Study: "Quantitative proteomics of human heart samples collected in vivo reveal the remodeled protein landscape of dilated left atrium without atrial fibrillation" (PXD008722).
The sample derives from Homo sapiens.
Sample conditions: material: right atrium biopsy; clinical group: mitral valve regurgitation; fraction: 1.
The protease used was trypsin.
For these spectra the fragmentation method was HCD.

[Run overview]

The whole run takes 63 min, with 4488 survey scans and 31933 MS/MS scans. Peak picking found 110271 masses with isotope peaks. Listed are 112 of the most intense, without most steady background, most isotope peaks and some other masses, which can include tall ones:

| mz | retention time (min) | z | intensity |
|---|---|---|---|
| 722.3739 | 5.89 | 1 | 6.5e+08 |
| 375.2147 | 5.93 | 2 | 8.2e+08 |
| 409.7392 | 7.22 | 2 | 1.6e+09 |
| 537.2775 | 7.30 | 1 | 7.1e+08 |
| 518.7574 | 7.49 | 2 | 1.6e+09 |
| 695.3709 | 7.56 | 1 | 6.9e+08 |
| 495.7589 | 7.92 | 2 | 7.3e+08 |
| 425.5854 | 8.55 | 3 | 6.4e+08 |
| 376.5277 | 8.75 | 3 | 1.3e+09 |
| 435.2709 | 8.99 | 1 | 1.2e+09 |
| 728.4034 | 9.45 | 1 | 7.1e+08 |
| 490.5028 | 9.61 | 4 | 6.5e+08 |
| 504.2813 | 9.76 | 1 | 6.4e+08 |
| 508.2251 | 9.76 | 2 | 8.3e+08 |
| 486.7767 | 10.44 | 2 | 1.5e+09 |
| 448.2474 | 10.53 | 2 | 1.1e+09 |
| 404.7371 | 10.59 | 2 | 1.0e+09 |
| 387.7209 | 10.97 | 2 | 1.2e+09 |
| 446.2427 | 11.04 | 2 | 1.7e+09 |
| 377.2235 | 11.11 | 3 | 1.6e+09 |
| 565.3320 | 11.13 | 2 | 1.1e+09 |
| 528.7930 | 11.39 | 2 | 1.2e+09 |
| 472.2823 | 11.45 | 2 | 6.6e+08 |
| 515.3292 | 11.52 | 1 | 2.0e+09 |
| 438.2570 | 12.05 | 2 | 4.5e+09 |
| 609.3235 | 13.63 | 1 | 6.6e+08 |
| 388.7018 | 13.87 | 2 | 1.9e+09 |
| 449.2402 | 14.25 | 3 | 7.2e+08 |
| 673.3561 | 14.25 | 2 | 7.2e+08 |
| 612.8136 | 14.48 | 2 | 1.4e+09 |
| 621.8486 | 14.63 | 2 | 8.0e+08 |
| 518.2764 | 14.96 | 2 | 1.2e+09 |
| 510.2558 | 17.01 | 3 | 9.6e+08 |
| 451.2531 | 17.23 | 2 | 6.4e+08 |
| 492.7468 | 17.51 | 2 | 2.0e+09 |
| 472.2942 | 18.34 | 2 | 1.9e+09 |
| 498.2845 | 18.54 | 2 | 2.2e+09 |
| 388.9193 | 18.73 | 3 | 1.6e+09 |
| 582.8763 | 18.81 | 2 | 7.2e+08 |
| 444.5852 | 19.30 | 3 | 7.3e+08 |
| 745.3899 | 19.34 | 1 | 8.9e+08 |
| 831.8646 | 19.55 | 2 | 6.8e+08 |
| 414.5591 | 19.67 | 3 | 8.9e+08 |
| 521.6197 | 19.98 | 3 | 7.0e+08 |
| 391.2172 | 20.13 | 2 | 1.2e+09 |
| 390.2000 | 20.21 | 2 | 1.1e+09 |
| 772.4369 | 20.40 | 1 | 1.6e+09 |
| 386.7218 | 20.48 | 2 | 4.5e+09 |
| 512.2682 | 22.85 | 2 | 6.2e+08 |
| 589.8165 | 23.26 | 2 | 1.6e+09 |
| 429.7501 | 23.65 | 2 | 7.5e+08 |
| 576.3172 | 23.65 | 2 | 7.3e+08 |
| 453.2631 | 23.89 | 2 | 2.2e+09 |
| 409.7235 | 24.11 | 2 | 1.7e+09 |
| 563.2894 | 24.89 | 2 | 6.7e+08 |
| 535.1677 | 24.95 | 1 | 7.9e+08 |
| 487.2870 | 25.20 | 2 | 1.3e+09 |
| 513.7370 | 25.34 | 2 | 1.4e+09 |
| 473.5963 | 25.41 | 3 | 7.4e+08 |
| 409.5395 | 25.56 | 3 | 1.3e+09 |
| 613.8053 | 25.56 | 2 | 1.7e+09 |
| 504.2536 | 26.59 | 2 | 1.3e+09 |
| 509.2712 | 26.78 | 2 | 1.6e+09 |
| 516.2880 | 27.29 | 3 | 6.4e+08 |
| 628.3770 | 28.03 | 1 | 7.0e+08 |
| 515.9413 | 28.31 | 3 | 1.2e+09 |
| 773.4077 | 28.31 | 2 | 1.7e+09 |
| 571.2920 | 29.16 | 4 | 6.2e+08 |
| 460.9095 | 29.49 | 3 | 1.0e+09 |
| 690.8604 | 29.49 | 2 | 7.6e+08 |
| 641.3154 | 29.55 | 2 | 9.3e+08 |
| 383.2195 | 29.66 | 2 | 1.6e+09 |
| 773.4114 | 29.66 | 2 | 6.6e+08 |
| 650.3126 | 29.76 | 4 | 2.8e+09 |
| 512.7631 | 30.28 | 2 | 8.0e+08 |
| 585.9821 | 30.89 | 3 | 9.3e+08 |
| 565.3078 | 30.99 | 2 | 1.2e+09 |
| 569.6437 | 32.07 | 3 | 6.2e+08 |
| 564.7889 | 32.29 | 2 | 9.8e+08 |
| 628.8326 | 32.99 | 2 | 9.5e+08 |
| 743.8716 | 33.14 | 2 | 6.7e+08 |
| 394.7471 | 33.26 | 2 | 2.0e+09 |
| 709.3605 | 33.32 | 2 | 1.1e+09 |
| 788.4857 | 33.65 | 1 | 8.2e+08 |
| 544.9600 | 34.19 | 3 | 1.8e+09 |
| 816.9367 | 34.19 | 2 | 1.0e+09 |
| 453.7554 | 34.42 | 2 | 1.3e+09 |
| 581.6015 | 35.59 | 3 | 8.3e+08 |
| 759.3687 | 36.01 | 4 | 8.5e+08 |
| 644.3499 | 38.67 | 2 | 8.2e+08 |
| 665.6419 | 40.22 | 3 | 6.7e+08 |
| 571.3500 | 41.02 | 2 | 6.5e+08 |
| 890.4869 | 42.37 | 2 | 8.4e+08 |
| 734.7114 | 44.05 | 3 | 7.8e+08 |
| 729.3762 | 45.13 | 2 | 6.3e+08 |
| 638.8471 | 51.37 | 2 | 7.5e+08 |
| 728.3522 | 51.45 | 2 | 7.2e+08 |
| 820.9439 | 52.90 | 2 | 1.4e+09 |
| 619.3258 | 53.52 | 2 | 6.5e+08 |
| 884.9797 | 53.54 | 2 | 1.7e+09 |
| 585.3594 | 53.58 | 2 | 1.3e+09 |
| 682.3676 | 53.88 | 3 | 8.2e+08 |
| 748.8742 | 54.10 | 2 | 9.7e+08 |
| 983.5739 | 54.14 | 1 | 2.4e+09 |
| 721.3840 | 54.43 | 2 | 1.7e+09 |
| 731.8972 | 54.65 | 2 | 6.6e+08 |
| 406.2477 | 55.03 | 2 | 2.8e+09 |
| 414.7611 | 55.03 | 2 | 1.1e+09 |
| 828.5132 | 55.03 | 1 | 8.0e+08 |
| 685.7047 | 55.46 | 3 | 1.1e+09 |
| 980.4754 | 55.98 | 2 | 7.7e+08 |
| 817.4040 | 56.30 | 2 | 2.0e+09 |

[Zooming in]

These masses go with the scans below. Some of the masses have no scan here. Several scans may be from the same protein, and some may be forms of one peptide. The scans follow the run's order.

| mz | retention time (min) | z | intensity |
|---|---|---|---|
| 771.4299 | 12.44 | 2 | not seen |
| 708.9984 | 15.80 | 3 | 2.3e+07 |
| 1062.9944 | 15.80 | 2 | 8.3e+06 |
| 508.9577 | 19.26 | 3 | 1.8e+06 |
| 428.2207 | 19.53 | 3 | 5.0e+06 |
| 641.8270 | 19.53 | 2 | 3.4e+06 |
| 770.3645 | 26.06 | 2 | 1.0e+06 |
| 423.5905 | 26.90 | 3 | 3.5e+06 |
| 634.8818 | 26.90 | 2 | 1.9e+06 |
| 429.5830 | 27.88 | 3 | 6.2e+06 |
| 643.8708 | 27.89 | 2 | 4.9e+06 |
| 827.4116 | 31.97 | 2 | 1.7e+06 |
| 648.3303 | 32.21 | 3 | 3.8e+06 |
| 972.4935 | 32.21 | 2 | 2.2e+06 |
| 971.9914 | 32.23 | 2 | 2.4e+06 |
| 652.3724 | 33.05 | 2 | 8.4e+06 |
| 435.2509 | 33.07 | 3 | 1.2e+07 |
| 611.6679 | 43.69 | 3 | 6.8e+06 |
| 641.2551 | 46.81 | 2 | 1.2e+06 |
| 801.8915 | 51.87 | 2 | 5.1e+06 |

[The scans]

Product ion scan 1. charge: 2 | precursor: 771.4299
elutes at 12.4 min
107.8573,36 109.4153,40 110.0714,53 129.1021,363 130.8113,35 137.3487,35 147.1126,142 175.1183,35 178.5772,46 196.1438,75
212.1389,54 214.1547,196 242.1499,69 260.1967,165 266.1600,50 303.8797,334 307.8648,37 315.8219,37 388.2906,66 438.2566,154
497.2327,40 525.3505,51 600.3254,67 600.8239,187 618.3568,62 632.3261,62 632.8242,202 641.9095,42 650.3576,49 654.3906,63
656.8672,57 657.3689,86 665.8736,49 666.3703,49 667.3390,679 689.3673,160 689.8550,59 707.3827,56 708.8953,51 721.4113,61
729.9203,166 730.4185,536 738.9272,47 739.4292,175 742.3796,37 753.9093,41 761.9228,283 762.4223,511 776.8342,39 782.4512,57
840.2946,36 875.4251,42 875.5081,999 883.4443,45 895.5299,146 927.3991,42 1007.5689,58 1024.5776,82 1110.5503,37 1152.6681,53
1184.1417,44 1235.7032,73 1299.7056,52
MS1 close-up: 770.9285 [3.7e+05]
Annotation: {"147.11": "y1", "260.20": "y2", "388.29": "y3", "525.35": "y4", "654.39": "y5", "782.45": "y6", "895.53": "y7", "1024.58": "y8", "1152.67": "y9", "1299.71": "y10", "650.36": "y10++", "242.15": "b2", "129.10": "y1-H2O", "1235.70": "y10-CH4SO", "618.36": "y10-CH4SO++", "742.38": "b6-NH3", "632.33": "b10-H2O++", "632.82": "b10-NH3++", "689.37": "b11-NH3++", "214.15": "a2", "738.93": "parent-CH4SO++", "761.92": "parent-H2O++", "762.42": "parent-NH3++", "110.07": "Imm-H", "739.43": "parent-CH4SO++ M+1"}
Potential peptides:
* QIM(ox)KEIQEHKIK with an M+1 precursor (very strong)
From: Septin-7 (SEPTIN7, Q16181)

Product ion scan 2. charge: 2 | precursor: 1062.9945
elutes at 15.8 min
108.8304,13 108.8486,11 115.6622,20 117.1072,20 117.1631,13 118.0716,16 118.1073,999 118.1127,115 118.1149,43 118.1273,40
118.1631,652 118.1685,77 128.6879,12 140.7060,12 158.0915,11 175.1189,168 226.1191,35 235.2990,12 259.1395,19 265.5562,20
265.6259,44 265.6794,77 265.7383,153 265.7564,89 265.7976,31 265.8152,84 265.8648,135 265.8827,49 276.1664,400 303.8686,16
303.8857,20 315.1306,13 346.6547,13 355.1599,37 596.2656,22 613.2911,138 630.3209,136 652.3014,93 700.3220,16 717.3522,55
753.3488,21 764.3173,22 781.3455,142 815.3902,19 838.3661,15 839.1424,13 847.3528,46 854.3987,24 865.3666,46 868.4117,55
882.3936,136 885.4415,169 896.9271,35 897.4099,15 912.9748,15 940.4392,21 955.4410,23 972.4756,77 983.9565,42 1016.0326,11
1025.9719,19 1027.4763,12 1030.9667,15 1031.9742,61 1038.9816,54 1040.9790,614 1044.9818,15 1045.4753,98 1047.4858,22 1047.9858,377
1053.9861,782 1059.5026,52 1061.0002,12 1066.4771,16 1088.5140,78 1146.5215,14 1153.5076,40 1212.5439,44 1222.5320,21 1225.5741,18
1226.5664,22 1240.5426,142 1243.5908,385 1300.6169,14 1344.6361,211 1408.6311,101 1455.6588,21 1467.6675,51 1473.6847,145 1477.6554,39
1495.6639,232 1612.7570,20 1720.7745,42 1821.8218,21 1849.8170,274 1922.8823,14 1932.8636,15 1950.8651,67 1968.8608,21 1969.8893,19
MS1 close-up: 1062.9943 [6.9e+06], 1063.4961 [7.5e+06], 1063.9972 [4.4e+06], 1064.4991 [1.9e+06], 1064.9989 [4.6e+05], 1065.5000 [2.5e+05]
Annotation: {"175.12": "y1", "276.17": "y2", "630.32": "y5", "717.35": "y6", "885.44": "y8", "972.48": "y9", "1059.50": "y10", "1243.59": "y12", "1344.64": "y13", "1473.68": "y14", "815.39": "y15++", "896.93": "y16++", "940.44": "y17++", "983.96": "y18++", "1027.48": "y19++", "652.30": "b6", "781.35": "b7", "882.39": "b8", "1066.48": "b10", "1153.51": "b11", "1240.54": "b12", "1408.63": "b14", "1495.66": "b15", "1720.77": "b17", "1849.82": "b18", "1950.87": "b19", "158.09": "y1-NH3", "259.14": "y2-NH3", "613.29": "y5-NH3", "700.32": "y6-NH3", "868.41": "y8-NH3", "955.44": "y9-NH3", "1225.57": "y12-H2O", "1226.57": "y12-NH3", "1455.66": "y14-H2O", "1612.76": "y15-NH3", "315.13": "b4-H2O", "764.32": "b7-NH3", "865.37": "b8-NH3", "1222.53": "b12-H2O", "1477.66": "b15-H2O", "1932.86": "b19-H2O", "753.35": "a7", "854.40": "a8", "1212.54": "a12", "1467.67": "a15", "1821.82": "a18", "1053.99": "parent-H2O++", "226.12": "PQ internal", "355.16": "PQE internal"}
Potential peptides:
* ASSSYRETPSSSPASPQETR (very strong)
From: Sorbin and SH3 domain-containing protein 1 (SORBS1, Q9BX66)

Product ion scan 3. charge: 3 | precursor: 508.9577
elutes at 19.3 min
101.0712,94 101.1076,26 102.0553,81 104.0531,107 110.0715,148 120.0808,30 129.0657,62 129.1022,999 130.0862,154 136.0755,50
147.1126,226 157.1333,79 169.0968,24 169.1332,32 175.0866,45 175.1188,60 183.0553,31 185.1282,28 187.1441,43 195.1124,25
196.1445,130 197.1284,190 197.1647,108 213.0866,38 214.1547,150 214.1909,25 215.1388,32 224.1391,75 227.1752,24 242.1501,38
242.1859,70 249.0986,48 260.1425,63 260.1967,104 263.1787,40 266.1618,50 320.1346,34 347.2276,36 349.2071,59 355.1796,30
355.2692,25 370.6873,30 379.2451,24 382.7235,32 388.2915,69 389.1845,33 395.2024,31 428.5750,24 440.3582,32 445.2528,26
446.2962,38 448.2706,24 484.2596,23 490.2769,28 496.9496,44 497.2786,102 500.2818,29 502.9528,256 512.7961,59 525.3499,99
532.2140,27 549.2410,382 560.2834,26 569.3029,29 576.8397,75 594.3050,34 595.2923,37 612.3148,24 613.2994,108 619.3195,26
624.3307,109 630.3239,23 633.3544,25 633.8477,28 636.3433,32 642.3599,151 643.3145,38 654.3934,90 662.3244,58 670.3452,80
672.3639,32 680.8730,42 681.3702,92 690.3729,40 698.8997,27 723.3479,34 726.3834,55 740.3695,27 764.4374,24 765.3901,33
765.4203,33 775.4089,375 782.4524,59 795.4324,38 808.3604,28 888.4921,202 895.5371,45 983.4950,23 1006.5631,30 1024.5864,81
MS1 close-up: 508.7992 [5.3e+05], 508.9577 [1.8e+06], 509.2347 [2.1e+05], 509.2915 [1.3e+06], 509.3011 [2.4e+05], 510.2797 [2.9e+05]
Annotation: {"147.11": "y1", "260.20": "y2", "388.29": "y3", "525.35": "y4", "263.18": "y4++", "654.39": "y5", "782.45": "y6", "895.54": "y7", "448.27": "y7++", "1024.59": "y8", "512.80": "y8++", "576.84": "y9++", "642.36": "y10++", "428.58": "y10+++", "698.90": "y11++", "242.15": "b2", "630.32": "b5", "129.10": "y1-H2O", "130.09": "y1-NH3", "242.19": "y2-H2O", "764.44": "y6-H2O", "765.42": "y6-NH3", "382.72": "y6-H2O++", "1006.56": "y8-H2O", "633.35": "y10-H2O++", "633.85": "y10-NH3++", "224.14": "b2-H2O", "355.18": "b3-H2O", "484.26": "b4-NH3", "612.31": "b5-H2O", "613.30": "b5-NH3", "726.38": "b6-NH3", "560.28": "b9-H2O++", "624.33": "b10-H2O++", "680.87": "b11-H2O++", "681.37": "b11-NH3++", "101.07": "a1", "214.15": "a2", "502.95": "parent-H2O+++", "379.25": "HKI internal", "389.18": "MKE internal", "395.20": "EHK internal", "101.11": "Imm-K", "102.06": "Imm-E", "104.05": "Imm-M", "110.07": "Imm-H"}
Potential peptides:
* QIMKEIQEHKIK (very strong)
From: Septin-7 (SEPTIN7, Q16181)

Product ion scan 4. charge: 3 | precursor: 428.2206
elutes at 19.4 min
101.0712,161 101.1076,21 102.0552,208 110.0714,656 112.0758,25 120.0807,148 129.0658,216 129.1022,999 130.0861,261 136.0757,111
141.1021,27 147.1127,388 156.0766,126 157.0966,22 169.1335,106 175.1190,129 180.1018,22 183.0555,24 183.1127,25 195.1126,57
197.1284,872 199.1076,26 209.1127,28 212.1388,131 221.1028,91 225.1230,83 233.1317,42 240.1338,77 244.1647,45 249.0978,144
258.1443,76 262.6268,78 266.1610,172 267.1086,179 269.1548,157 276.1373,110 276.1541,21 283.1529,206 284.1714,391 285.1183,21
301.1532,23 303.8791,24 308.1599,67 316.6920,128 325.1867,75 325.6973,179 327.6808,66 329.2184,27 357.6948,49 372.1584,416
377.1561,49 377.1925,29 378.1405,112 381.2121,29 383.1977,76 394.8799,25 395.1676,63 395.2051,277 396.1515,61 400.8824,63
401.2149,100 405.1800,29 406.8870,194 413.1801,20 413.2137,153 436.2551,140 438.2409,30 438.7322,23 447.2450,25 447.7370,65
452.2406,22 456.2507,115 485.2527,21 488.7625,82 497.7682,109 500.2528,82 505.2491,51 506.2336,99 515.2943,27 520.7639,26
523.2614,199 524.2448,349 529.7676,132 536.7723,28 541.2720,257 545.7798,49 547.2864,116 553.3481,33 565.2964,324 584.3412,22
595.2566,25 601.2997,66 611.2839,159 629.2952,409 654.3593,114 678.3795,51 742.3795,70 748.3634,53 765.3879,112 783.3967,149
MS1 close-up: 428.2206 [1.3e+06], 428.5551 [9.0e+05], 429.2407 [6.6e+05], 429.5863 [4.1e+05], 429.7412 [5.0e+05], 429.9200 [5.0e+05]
Annotation: {"147.11": "y1", "284.17": "y2", "413.21": "y3", "541.27": "y4", "654.36": "y5", "327.68": "y5++", "783.40": "y6", "456.25": "y7++", "529.77": "y8++", "225.12": "b2", "372.16": "b3", "500.25": "b4", "629.30": "b5", "742.38": "b6", "129.10": "y1-H2O", "130.09": "y1-NH3", "266.16": "y2-H2O", "395.21": "y3-H2O", "523.26": "y4-H2O", "524.24": "y4-NH3", "262.63": "y4-NH3++", "765.39": "y6-H2O", "383.20": "y6-H2O++", "447.25": "y7-H2O++", "447.74": "y7-NH3++", "497.77": "y8-CH4SO++", "520.76": "y8-H2O++", "308.16": "b3-CH4SO", "436.26": "b4-CH4SO", "565.30": "b5-CH4SO", "611.28": "b5-H2O", "678.38": "b6-CH4SO", "197.13": "a2", "601.30": "a5", "406.89": "parent-CH4SO+++", "240.13": "KE-H2O internal", "249.10": "EH-H2O internal", "258.14": "KE internal", "267.11": "EH internal", "276.14": "M(ox)K internal", "377.16": "QEH-H2O internal", "395.17": "QEH internal", "405.18": "M(ox)KE internal", "101.07": "Imm-Q", "101.11": "Imm-K", "102.06": "Imm-E", "110.07": "Imm-H"}
Potential peptides:
* (pyro)-QIM(ox)KEIQEHK (very strong)
From: Septin-7 (SEPTIN7, Q16181)

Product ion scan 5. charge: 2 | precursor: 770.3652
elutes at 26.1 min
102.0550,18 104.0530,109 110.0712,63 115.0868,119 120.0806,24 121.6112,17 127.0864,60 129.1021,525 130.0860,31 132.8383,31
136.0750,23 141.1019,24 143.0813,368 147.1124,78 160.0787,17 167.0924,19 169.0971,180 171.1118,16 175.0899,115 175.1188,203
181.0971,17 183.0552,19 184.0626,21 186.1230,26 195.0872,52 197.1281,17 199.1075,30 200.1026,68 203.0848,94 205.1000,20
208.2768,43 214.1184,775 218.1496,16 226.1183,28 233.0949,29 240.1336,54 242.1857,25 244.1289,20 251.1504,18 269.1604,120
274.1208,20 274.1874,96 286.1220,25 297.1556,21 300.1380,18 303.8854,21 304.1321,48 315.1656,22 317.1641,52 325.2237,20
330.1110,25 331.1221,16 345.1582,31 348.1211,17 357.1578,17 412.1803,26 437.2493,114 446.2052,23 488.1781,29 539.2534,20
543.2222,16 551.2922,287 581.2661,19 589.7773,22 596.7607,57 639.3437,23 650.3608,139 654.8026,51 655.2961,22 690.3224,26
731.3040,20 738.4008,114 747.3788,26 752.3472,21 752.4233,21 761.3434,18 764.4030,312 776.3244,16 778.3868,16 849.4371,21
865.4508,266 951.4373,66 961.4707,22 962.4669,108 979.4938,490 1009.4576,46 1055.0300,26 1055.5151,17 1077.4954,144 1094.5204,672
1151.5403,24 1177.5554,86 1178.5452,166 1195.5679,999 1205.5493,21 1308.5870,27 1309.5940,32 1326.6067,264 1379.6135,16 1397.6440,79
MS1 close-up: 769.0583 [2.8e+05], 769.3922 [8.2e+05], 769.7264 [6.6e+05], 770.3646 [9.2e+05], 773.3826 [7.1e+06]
Annotation: {"175.12": "y1", "274.19": "y2", "437.25": "y3", "551.29": "y4", "650.36": "y5", "764.40": "y6", "865.45": "y7", "979.49": "y8", "1094.52": "y9", "1195.57": "y10", "1326.61": "y11", "1397.64": "y12", "143.08": "b2", "214.12": "b3", "345.16": "b4", "446.21": "b5", "776.32": "b8", "747.38": "y6-NH3", "962.47": "y8-NH3", "1077.50": "y9-NH3", "539.25": "y9-NH3++", "1177.56": "y10-H2O", "1178.55": "y10-NH3", "589.78": "y10-NH3++", "1308.59": "y11-H2O", "654.80": "y11-H2O++", "655.30": "y11-NH3++", "690.32": "y12-H2O++", "543.22": "b6-H2O", "115.09": "a2", "186.12": "a3", "317.16": "a4", "175.09": "AM-CO internal", "203.08": "AM internal", "205.10": "MT-CO internal", "233.09": "MT internal", "274.12": "AAM internal", "286.12": "AMT-H2O internal", "297.16": "TNV-H2O internal", "304.13": "AMT internal", "315.17": "TNV internal", "330.11": "MTD-H2O internal", "331.12": "TDN internal", "348.12": "MTD internal", "104.05": "Imm-M", "136.08": "Imm-Y", "1309.59": "y11-H2O M+1"}
Potential peptides:
* AAAMTDNTNVNYVR (very strong)
From: Carotenoid-cleaving dioxygenase, mitochondrial (BCO2, Q9BYV7)

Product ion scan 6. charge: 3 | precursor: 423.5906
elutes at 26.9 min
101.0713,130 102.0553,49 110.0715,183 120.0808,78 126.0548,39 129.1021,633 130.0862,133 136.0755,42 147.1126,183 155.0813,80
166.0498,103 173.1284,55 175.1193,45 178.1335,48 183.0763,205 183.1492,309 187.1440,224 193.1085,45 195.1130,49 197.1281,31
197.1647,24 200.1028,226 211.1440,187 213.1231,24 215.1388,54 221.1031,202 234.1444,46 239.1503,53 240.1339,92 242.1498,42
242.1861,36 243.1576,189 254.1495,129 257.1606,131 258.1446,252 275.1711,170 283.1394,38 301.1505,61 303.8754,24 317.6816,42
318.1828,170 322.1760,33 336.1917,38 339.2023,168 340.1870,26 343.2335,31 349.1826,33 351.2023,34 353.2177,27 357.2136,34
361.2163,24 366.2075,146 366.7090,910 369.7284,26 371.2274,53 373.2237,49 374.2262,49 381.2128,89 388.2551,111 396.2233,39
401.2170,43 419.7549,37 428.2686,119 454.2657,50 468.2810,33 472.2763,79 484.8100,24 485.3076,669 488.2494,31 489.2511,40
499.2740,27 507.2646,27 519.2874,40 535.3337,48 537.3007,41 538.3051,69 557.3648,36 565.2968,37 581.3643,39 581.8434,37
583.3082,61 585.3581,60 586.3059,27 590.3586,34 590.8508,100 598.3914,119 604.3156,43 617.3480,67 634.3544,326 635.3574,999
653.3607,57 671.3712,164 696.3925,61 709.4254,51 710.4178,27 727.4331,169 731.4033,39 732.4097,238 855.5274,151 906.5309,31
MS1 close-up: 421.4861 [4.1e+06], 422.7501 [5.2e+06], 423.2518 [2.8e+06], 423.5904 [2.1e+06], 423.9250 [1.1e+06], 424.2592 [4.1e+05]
Annotation: {"147.11": "y1", "275.17": "y2", "388.26": "y3", "485.31": "y4", "243.16": "y4++", "598.39": "y5", "727.43": "y6", "855.53": "y7", "428.27": "y7++", "484.81": "y8++", "535.33": "y9++", "200.10": "b2", "301.15": "b3", "671.37": "b6", "336.19": "b6++", "129.10": "y1-H2O", "130.09": "y1-NH3", "257.16": "y2-H2O", "258.14": "y2-NH3", "371.23": "y3-NH3", "468.28": "y4-NH3", "581.36": "y5-NH3", "709.43": "y6-H2O", "419.75": "y7-NH3++", "590.36": "y10-H2O++", "590.85": "y10-NH3++", "183.08": "b2-NH3", "283.14": "b3-H2O", "396.22": "b4-H2O", "653.36": "b6-H2O", "322.18": "ELP-H2O internal", "339.20": "PLQ internal", "340.19": "ELP internal", "343.23": "TLK internal", "472.28": "TLKE internal", "101.07": "Imm-Q", "102.06": "Imm-E"}
Potential peptides:
* AQTLKELPLQK (very strong)
From: Sorbin and SH3 domain-containing protein 1 (SORBS1, Q9BX66)

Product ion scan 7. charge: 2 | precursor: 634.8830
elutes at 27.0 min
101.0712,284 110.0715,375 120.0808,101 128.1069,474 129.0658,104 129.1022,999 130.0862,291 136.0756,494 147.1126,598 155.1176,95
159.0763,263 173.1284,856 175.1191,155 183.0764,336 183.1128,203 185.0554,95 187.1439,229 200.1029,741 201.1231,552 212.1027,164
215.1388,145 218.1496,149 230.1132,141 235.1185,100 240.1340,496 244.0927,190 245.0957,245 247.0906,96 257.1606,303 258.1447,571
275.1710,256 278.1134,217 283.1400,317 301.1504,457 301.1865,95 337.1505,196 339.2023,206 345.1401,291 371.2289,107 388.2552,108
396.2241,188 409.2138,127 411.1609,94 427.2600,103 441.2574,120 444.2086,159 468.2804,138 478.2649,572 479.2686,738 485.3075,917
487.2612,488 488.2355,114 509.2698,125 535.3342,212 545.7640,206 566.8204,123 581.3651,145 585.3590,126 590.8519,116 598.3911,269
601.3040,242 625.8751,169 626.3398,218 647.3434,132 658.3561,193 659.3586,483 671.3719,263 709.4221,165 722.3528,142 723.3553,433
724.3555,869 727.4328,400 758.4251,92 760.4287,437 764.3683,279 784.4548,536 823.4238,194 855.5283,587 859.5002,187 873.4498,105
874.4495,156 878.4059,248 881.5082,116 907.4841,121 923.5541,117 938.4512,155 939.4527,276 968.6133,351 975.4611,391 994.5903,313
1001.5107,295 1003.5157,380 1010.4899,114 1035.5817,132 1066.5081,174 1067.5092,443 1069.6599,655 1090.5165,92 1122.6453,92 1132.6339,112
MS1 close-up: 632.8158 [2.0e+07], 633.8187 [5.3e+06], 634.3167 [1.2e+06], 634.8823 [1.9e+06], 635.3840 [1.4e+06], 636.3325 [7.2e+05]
The same neutral mass as scan 6, in a different charge state and at about the same time. The peaks in common include that scan's y1, y2, y3, y4, y5, y6, y7 and y9++.
Annotation: {"147.11": "y1", "275.17": "y2", "388.26": "y3", "485.31": "y4", "598.39": "y5", "727.43": "y6", "855.53": "y7", "968.61": "y8", "1069.66": "y9", "535.33": "y9++", "200.10": "b2", "301.15": "b3", "671.37": "b6", "784.45": "b7", "881.51": "b8", "441.26": "b8++", "994.59": "b9", "1122.65": "b10", "129.10": "y1-H2O", "130.09": "y1-NH3", "257.16": "y2-H2O", "258.14": "y2-NH3", "371.23": "y3-NH3", "468.28": "y4-NH3", "581.37": "y5-NH3", "709.42": "y6-H2O", "590.85": "y10-NH3++", "183.08": "b2-NH3", "283.14": "b3-H2O", "396.22": "b4-H2O", "625.88": "parent-H2O++", "339.20": "PLQ internal", "101.07": "Imm-Q"}
Potential peptides:
* AQTLKELPLQK (very strong)
From: Sorbin and SH3 domain-containing protein 1 (SORBS1, Q9BX66)

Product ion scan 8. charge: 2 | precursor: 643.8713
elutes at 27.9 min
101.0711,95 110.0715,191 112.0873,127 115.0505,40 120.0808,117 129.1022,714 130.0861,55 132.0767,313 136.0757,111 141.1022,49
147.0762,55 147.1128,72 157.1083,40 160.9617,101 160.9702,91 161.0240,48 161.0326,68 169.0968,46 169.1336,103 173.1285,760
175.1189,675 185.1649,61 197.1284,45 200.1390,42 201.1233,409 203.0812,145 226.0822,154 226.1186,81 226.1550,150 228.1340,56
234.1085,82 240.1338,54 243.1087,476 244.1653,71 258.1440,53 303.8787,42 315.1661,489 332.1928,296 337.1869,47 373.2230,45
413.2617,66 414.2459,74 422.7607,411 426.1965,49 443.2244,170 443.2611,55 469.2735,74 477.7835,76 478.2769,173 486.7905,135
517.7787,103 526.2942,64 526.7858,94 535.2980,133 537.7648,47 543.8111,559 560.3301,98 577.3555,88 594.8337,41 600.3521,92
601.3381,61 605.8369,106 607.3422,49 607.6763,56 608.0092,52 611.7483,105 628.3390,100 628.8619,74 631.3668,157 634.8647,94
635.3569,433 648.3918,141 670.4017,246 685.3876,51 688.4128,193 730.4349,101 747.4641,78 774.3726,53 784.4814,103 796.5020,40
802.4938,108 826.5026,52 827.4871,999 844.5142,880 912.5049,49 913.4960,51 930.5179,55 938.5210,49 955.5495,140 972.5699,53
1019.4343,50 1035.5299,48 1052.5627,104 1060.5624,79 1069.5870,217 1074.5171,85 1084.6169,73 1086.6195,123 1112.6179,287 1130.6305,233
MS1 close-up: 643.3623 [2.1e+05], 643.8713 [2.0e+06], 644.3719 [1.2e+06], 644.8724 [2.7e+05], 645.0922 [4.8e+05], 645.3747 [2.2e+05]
Annotation: {"175.12": "y1", "577.36": "y4", "648.39": "y5", "747.46": "y6", "844.51": "y7", "422.76": "y7++", "972.57": "y8", "486.79": "y8++", "1086.62": "y9", "543.81": "y9++", "600.35": "y10++", "201.12": "b2", "315.17": "b3", "443.22": "b4", "1112.62": "b10", "157.11": "y1-H2O", "413.26": "y3-NH3", "560.33": "y4-NH3", "631.37": "y5-NH3", "730.43": "y6-NH3", "827.49": "y7-NH3", "414.25": "y7-NH3++", "955.55": "y8-NH3", "478.28": "y8-NH3++", "1069.59": "y9-NH3", "535.30": "y9-NH3++", "426.20": "b4-NH3", "173.13": "a2", "634.86": "parent-H2O++", "635.36": "parent-NH3++", "169.13": "PV-CO internal", "197.13": "PV internal", "200.14": "IN-CO internal", "226.12": "QP internal", "228.13": "IN internal", "243.11": "NQ internal", "670.40": "PVAFVR internal", "101.07": "Imm-Q", "112.09": "Imm-R-NH3", "120.08": "Imm-F"}
Potential peptides:
* SINQPVAFVRR (very strong)
From: SRA stem-loop-interacting RNA-binding protein, mitochondrial (SLIRP, Q9GZT3)

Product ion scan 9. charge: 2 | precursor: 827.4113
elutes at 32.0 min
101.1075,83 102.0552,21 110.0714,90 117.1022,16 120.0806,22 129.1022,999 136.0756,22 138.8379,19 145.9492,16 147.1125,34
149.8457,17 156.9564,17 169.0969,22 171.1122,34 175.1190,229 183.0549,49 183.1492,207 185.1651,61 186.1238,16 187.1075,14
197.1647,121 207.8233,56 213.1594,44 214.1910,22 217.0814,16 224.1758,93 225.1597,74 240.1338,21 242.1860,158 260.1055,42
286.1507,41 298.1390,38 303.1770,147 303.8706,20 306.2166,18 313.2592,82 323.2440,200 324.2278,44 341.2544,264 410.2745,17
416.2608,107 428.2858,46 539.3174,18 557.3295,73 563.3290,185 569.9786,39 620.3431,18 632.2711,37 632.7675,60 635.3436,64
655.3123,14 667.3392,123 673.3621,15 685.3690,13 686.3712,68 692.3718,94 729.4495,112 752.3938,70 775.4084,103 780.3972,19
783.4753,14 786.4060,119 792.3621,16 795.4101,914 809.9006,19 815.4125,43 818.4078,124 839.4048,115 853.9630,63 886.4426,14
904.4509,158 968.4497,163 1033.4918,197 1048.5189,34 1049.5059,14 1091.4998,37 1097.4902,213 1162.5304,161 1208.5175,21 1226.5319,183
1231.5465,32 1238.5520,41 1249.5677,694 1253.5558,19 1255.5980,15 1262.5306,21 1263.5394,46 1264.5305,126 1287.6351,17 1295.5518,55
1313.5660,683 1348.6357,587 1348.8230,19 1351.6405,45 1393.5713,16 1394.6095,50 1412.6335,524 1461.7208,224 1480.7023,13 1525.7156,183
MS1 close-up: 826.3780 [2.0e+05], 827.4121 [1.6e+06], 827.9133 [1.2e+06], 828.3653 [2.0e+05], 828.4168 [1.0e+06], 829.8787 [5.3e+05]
Annotation: {"175.12": "y1", "303.18": "y2", "416.26": "y3", "563.33": "y4", "692.37": "y5", "839.40": "y6", "968.45": "y7", "1097.49": "y8", "1226.53": "y9", "1313.57": "y10", "1412.63": "y11", "1525.72": "y12", "242.19": "b2", "341.25": "b3", "428.29": "b4", "557.33": "b5", "686.37": "b6", "815.41": "b7", "1091.50": "b9", "1238.55": "b10", "1351.64": "b11", "286.15": "y2-NH3", "775.41": "y6-CH4SO", "904.45": "y7-CH4SO", "1033.49": "y8-CH4SO", "1162.53": "y9-CH4SO", "1208.52": "y9-H2O", "1249.57": "y10-CH4SO", "1295.55": "y10-H2O", "1348.64": "y11-CH4SO", "1461.72": "y12-CH4SO", "224.18": "b2-H2O", "225.16": "b2-NH3", "323.24": "b3-H2O", "324.23": "b3-NH3", "410.27": "b4-H2O", "539.32": "b5-H2O", "101.11": "a1", "214.19": "a2", "313.26": "a3", "795.41": "parent-CH4SO++", "818.41": "parent-H2O++", "169.10": "VS-H2O internal", "185.17": "LV-CO internal", "187.11": "VS internal", "213.16": "LV internal", "217.08": "SQ(deam) internal", "102.06": "Imm-E", "120.08": "Imm-F"}
Potential peptides:
* KLVSQ(deam)EEM(ox)EFIQR (very strong)
From: Alpha-ketoglutarate dehydrogenase component 4 (KGD4, P82909)

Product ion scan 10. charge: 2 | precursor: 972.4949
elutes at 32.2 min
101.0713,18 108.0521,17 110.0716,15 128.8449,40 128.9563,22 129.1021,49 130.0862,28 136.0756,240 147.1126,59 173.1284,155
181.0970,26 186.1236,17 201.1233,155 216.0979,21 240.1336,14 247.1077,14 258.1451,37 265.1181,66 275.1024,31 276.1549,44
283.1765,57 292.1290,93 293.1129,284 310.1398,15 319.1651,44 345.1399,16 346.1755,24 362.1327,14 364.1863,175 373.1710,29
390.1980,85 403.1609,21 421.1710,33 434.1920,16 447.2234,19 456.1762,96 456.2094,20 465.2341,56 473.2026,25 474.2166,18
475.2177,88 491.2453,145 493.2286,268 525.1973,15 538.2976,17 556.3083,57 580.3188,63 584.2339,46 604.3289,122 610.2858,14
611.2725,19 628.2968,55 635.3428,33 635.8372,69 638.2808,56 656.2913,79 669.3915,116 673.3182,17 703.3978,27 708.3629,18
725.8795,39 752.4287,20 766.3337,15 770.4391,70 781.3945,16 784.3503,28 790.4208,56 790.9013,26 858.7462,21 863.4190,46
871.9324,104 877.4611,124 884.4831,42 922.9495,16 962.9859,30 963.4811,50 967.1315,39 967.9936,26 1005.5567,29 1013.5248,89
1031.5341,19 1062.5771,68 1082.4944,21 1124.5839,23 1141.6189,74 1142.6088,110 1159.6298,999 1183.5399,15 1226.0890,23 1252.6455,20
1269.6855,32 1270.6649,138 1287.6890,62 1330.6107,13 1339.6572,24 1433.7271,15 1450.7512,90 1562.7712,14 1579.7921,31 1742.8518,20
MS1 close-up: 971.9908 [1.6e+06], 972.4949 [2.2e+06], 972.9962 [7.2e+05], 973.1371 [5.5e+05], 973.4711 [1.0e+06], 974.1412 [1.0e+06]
Annotation: {"147.11": "y1", "276.15": "y2", "390.20": "y3", "491.25": "y4", "604.33": "y5", "703.40": "y6", "877.46": "y8", "1005.56": "y9", "1062.58": "y10", "1159.63": "y11", "580.32": "y11++", "1287.69": "y12", "1450.75": "y13", "725.88": "y13++", "1579.79": "y14", "1742.85": "y15", "871.93": "y15++", "201.12": "b2", "364.19": "b3", "493.23": "b4", "656.29": "b5", "784.35": "b6", "1339.66": "b12", "129.10": "y1-H2O", "130.09": "y1-NH3", "258.15": "y2-H2O", "373.17": "y3-NH3", "474.22": "y4-NH3", "1141.62": "y11-H2O", "1142.61": "y11-NH3", "1269.69": "y12-H2O", "1270.66": "y12-NH3", "635.34": "y12-H2O++", "635.84": "y12-NH3++", "1433.73": "y13-NH3", "1562.77": "y14-NH3", "781.39": "y14-H2O++", "863.42": "y15-NH3++", "346.18": "b3-H2O", "475.22": "b4-H2O", "638.28": "b5-H2O", "766.33": "b6-H2O", "173.13": "a2", "465.23": "a4", "628.30": "a5", "962.99": "parent-H2O++", "963.48": "parent-NH3++", "186.12": "GK internal", "216.10": "TN internal", "265.12": "YE-CO internal", "275.10": "YE-H2O internal", "283.18": "PGK internal", "292.13": "YQ internal", "293.11": "YE internal", "345.14": "TNE internal", "403.16": "EYQ-H2O internal", "421.17": "EYQ internal", "456.18": "YEY internal", "556.31": "PGKSSV internal", "584.23": "YEYQ internal", "101.07": "Imm-Q", "136.08": "Imm-Y"}
Potential peptides:
* SIYEYQPGKSSVLTNEK with an M+1 precursor (very strong)
From: Sorbin and SH3 domain-containing protein 1 (SORBS1, Q9BX66)

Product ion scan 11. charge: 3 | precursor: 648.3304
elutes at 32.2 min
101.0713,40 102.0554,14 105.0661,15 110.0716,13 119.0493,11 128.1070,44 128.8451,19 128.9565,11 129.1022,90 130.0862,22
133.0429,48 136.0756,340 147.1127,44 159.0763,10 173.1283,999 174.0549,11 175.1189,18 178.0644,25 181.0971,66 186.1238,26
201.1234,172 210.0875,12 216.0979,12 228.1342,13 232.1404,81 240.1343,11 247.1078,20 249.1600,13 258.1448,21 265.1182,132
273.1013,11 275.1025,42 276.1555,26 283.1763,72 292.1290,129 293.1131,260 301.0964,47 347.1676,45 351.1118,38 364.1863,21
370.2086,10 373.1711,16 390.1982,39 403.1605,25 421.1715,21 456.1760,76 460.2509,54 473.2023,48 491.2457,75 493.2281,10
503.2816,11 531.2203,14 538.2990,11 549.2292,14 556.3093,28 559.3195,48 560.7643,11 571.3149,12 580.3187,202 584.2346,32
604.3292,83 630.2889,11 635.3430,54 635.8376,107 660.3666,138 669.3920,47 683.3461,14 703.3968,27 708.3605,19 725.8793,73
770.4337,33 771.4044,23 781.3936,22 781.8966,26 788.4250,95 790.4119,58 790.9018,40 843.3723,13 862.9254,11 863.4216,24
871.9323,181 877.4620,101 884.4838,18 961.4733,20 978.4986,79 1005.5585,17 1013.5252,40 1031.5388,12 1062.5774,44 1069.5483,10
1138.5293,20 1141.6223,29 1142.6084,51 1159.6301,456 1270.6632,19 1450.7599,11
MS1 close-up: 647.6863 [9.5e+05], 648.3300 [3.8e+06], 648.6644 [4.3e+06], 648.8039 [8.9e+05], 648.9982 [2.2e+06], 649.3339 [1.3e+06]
Annotation: {"147.11": "y1", "276.16": "y2", "390.20": "y3", "491.25": "y4", "604.33": "y5", "703.40": "y6", "877.46": "y8", "1005.56": "y9", "503.28": "y9++", "1062.58": "y10", "1159.63": "y11", "580.32": "y11++", "1450.76": "y13", "725.88": "y13++", "871.93": "y15++", "201.12": "b2", "364.19": "b3", "493.23": "b4", "129.10": "y1-H2O", "130.09": "y1-NH3", "258.14": "y2-H2O", "373.17": "y3-NH3", "1141.62": "y11-H2O", "1142.61": "y11-NH3", "571.31": "y11-H2O++", "1270.66": "y12-NH3", "635.34": "y12-H2O++", "635.84": "y12-NH3++", "781.39": "y14-H2O++", "862.93": "y15-H2O++", "863.42": "y15-NH3++", "173.13": "a2", "186.12": "GK internal", "216.10": "TN internal", "265.12": "YE-CO internal", "275.10": "YE-H2O internal", "283.18": "PGK internal", "292.13": "YQ internal", "293.11": "YE internal", "370.21": "PGKS internal", "403.16": "EYQ-H2O internal", "421.17": "EYQ internal", "456.18": "YEY internal", "556.31": "PGKSSV internal", "584.23": "YEYQ internal", "101.07": "Imm-Q", "102.06": "Imm-E", "136.08": "Imm-Y", "781.90": "y14-H2O++ M+1"}
Potential peptides:
* SIYEYQPGKSSVLTNEK (very strong)
From: Sorbin and SH3 domain-containing protein 1 (SORBS1, Q9BX66)

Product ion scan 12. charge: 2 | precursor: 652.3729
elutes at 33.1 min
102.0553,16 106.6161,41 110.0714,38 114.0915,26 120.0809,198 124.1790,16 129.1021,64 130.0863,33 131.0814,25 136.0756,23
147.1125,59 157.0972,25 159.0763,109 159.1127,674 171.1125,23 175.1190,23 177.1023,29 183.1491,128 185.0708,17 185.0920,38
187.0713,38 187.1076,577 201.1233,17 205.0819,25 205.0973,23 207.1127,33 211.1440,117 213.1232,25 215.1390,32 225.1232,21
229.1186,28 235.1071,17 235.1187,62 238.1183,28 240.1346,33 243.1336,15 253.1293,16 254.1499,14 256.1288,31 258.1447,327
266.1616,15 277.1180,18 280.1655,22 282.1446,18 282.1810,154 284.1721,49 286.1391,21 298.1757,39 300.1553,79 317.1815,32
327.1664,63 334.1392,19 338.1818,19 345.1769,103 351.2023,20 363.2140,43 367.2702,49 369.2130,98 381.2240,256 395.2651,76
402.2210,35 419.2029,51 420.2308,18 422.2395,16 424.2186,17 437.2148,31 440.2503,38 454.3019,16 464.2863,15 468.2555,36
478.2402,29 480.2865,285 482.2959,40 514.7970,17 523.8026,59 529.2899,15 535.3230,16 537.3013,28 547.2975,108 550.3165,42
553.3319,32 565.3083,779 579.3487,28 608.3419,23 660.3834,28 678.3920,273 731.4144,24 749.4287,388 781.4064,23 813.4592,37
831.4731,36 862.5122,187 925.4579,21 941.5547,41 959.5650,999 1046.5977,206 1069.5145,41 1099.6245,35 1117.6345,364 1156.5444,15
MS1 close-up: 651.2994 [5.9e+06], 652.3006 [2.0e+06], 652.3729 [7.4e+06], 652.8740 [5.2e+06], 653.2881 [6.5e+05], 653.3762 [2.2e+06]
Annotation: {"147.11": "y1", "284.17": "y2", "381.22": "y3", "468.26": "y4", "565.31": "y5", "678.39": "y6", "749.43": "y7", "862.51": "y8", "959.57": "y9", "480.29": "y9++", "1046.60": "y10", "523.80": "y10++", "1117.63": "y11", "187.11": "b2", "258.14": "b3", "345.18": "b4", "129.10": "y1-H2O", "130.09": "y1-NH3", "266.16": "y2-H2O", "363.21": "y3-H2O", "547.30": "y5-H2O", "660.38": "y6-H2O", "731.41": "y7-H2O", "941.55": "y9-H2O", "514.80": "y10-H2O++", "1099.62": "y11-H2O", "550.32": "y11-H2O++", "240.13": "b3-H2O", "327.17": "b4-H2O", "424.22": "b5-H2O", "537.30": "b6-H2O", "608.34": "b7-H2O", "159.11": "a2", "317.18": "a4", "131.08": "AS-CO internal", "157.10": "SP-CO internal", "159.08": "AS internal", "171.11": "VA internal", "183.15": "PL-CO internal", "185.09": "SP internal", "211.14": "PL internal", "235.12": "PH internal", "238.12": "ASP-H2O internal", "256.13": "ASP internal", "280.17": "SPL-H2O internal", "282.14": "PSP internal", "282.18": "PLA internal", "298.18": "SPL internal", "369.21": "ASPL internal", "395.27": "PLAL internal", "419.20": "PSPH internal", "579.35": "PLALPS internal", "110.07": "Imm-H"}
Potential peptides:
* SVASPLALPSPHK (very strong)
From: Sorbin and SH3 domain-containing protein 1 (SORBS1, Q9BX66)

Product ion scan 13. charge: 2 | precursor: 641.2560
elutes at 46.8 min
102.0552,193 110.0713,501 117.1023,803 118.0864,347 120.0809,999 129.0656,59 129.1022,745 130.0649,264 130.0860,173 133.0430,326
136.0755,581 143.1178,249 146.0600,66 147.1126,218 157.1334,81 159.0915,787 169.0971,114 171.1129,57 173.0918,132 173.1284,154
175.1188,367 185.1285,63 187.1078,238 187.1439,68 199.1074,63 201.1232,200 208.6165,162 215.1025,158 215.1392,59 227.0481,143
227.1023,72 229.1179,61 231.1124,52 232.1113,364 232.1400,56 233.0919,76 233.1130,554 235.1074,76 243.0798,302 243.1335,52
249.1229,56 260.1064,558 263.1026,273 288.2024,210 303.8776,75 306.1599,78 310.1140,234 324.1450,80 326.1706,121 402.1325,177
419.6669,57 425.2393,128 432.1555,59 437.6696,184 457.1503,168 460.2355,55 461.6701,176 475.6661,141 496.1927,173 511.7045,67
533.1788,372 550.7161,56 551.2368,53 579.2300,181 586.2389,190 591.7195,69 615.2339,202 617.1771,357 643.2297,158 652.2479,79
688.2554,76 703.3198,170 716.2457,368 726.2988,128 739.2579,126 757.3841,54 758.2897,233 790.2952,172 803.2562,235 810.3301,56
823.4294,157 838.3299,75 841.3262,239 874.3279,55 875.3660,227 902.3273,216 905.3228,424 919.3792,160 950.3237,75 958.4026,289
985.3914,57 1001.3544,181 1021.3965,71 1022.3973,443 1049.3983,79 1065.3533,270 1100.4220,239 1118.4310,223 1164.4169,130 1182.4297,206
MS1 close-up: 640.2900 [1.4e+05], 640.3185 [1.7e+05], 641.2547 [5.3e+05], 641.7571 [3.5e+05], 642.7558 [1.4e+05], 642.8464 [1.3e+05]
Annotation: {"118.09": "y1", "233.11": "y2", "703.32": "y5", "875.37": "y7", "1022.40": "y8", "511.70": "y8++", "1182.43": "y9", "591.72": "y9++", "260.11": "b2", "716.25": "b6", "902.33": "b7", "1049.40": "b8", "1164.42": "b9", "215.10": "y2-H2O", "958.40": "y8-CH4SO", "1118.43": "y9-CH4SO", "652.25": "b6-CH4SO", "838.33": "b7-CH4SO", "985.39": "b8-CH4SO", "1100.42": "b9-CH4SO", "232.11": "a2", "688.26": "a6", "874.33": "a7", "1021.40": "a8", "310.11": "GDH internal", "457.15": "M(ox)GDH internal", "496.19": "GDHW internal", "586.24": "DHWF internal", "110.07": "Imm-H", "120.08": "Imm-F", "133.04": "Imm-C(cam)", "159.09": "Imm-W"}
Potential peptides:
* VC(cam)M(ox)GDHWFDV (very strong)
From: E3 ubiquitin-protein ligase parkin (PRKN, O60260)

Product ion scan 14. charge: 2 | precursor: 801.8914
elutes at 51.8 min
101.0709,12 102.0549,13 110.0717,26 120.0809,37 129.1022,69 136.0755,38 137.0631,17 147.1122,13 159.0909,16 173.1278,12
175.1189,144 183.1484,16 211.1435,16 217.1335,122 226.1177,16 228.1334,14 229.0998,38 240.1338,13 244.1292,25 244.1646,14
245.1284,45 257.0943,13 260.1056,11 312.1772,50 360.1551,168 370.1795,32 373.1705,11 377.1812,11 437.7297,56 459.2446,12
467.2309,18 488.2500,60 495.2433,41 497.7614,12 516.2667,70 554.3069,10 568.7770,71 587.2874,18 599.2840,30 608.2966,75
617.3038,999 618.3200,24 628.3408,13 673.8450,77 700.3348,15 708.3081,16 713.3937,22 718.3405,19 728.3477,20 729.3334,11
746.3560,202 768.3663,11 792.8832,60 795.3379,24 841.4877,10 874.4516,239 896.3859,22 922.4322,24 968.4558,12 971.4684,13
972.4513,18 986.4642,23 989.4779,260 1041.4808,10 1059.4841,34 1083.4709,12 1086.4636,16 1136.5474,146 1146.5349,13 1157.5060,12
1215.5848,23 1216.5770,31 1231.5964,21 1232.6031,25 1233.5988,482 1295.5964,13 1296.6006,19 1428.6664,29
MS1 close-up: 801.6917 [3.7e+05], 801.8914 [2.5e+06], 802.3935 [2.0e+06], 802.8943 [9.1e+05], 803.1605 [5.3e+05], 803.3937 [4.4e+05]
Annotation: {"175.12": "y1", "312.18": "y2", "459.24": "y3", "516.27": "y4", "746.36": "y6", "874.45": "y7", "437.73": "y7++", "989.48": "y8", "495.24": "y8++", "1136.55": "y9", "568.78": "y9++", "1233.60": "y10", "673.85": "y11++", "257.09": "b2", "370.18": "b3", "467.23": "b4", "729.33": "b6", "986.46": "b8", "1428.67": "b12", "728.35": "y6-H2O", "971.47": "y8-H2O", "972.45": "y8-NH3", "1215.58": "y10-H2O", "1216.58": "y10-NH3", "608.30": "y10-H2O++", "968.46": "b8-H2O", "229.10": "a2", "792.88": "parent-H2O++", "183.15": "LP-CO internal", "211.14": "LP internal", "217.13": "PF-CO internal", "244.13": "DK internal", "245.13": "PF internal", "360.16": "PFD internal", "373.17": "DKE internal", "488.25": "PFDK internal", "718.34": "PFDKET internal", "102.05": "Imm-E", "110.07": "Imm-H", "120.08": "Imm-F"}
Potential peptides:
* C(pyrocam)ILPFDKETGFHR (moderate)
From: SRA stem-loop-interacting RNA-binding protein, mitochondrial (SLIRP, Q9GZT3), if the peptide is right

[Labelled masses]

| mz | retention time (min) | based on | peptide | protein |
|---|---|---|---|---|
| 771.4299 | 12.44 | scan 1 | QIM(ox)KEIQEHKIK with an M+1 precursor | SEPTIN7 |
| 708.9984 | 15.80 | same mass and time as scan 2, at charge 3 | ASSSYRETPSSSPASPQETR | SORBS1 |
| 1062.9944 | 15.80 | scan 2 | ASSSYRETPSSSPASPQETR | SORBS1 |
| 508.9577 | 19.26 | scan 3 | QIMKEIQEHKIK | SEPTIN7 |
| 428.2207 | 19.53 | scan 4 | (pyro)-QIM(ox)KEIQEHK | SEPTIN7 |
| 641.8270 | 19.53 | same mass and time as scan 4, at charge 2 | (pyro)-QIM(ox)KEIQEHK | SEPTIN7 |
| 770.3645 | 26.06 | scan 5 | AAAMTDNTNVNYVR | BCO2 |
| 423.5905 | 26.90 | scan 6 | AQTLKELPLQK | SORBS1 |
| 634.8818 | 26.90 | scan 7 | AQTLKELPLQK | SORBS1 |
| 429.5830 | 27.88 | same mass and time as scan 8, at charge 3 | SINQPVAFVRR | SLIRP |
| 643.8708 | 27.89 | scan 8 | SINQPVAFVRR | SLIRP |
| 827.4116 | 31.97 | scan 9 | KLVSQ(deam)EEM(ox)EFIQR | KGD4 |
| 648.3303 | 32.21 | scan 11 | SIYEYQPGKSSVLTNEK | SORBS1 |
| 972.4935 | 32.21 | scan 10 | SIYEYQPGKSSVLTNEK with an M+1 precursor | SORBS1 |
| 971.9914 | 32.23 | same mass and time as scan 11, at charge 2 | SIYEYQPGKSSVLTNEK | SORBS1 |
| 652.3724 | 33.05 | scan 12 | SVASPLALPSPHK | SORBS1 |
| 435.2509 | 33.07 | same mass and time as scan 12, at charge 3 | SVASPLALPSPHK | SORBS1 |
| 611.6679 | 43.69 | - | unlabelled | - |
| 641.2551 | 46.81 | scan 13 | VC(cam)M(ox)GDHWFDV | PRKN |
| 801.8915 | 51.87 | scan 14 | C(pyrocam)ILPFDKETGFHR (uncertain) | SLIRP, if the peptide is right |

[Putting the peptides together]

- Scans 1, 3 and 4: 2 peptides of Septin-7 (SEPTIN7, Q16181). These scans cover residues 210-221 of its 437 residues.
- Scans 2, 6, 7, 10, 11 and 12: 4 peptides of Sorbin and SH3 domain-containing protein 1 (SORBS1, Q9BX66). These scans cover residues 75-94, 534-550, 806-816 and 1048-1060 of its 1292 residues.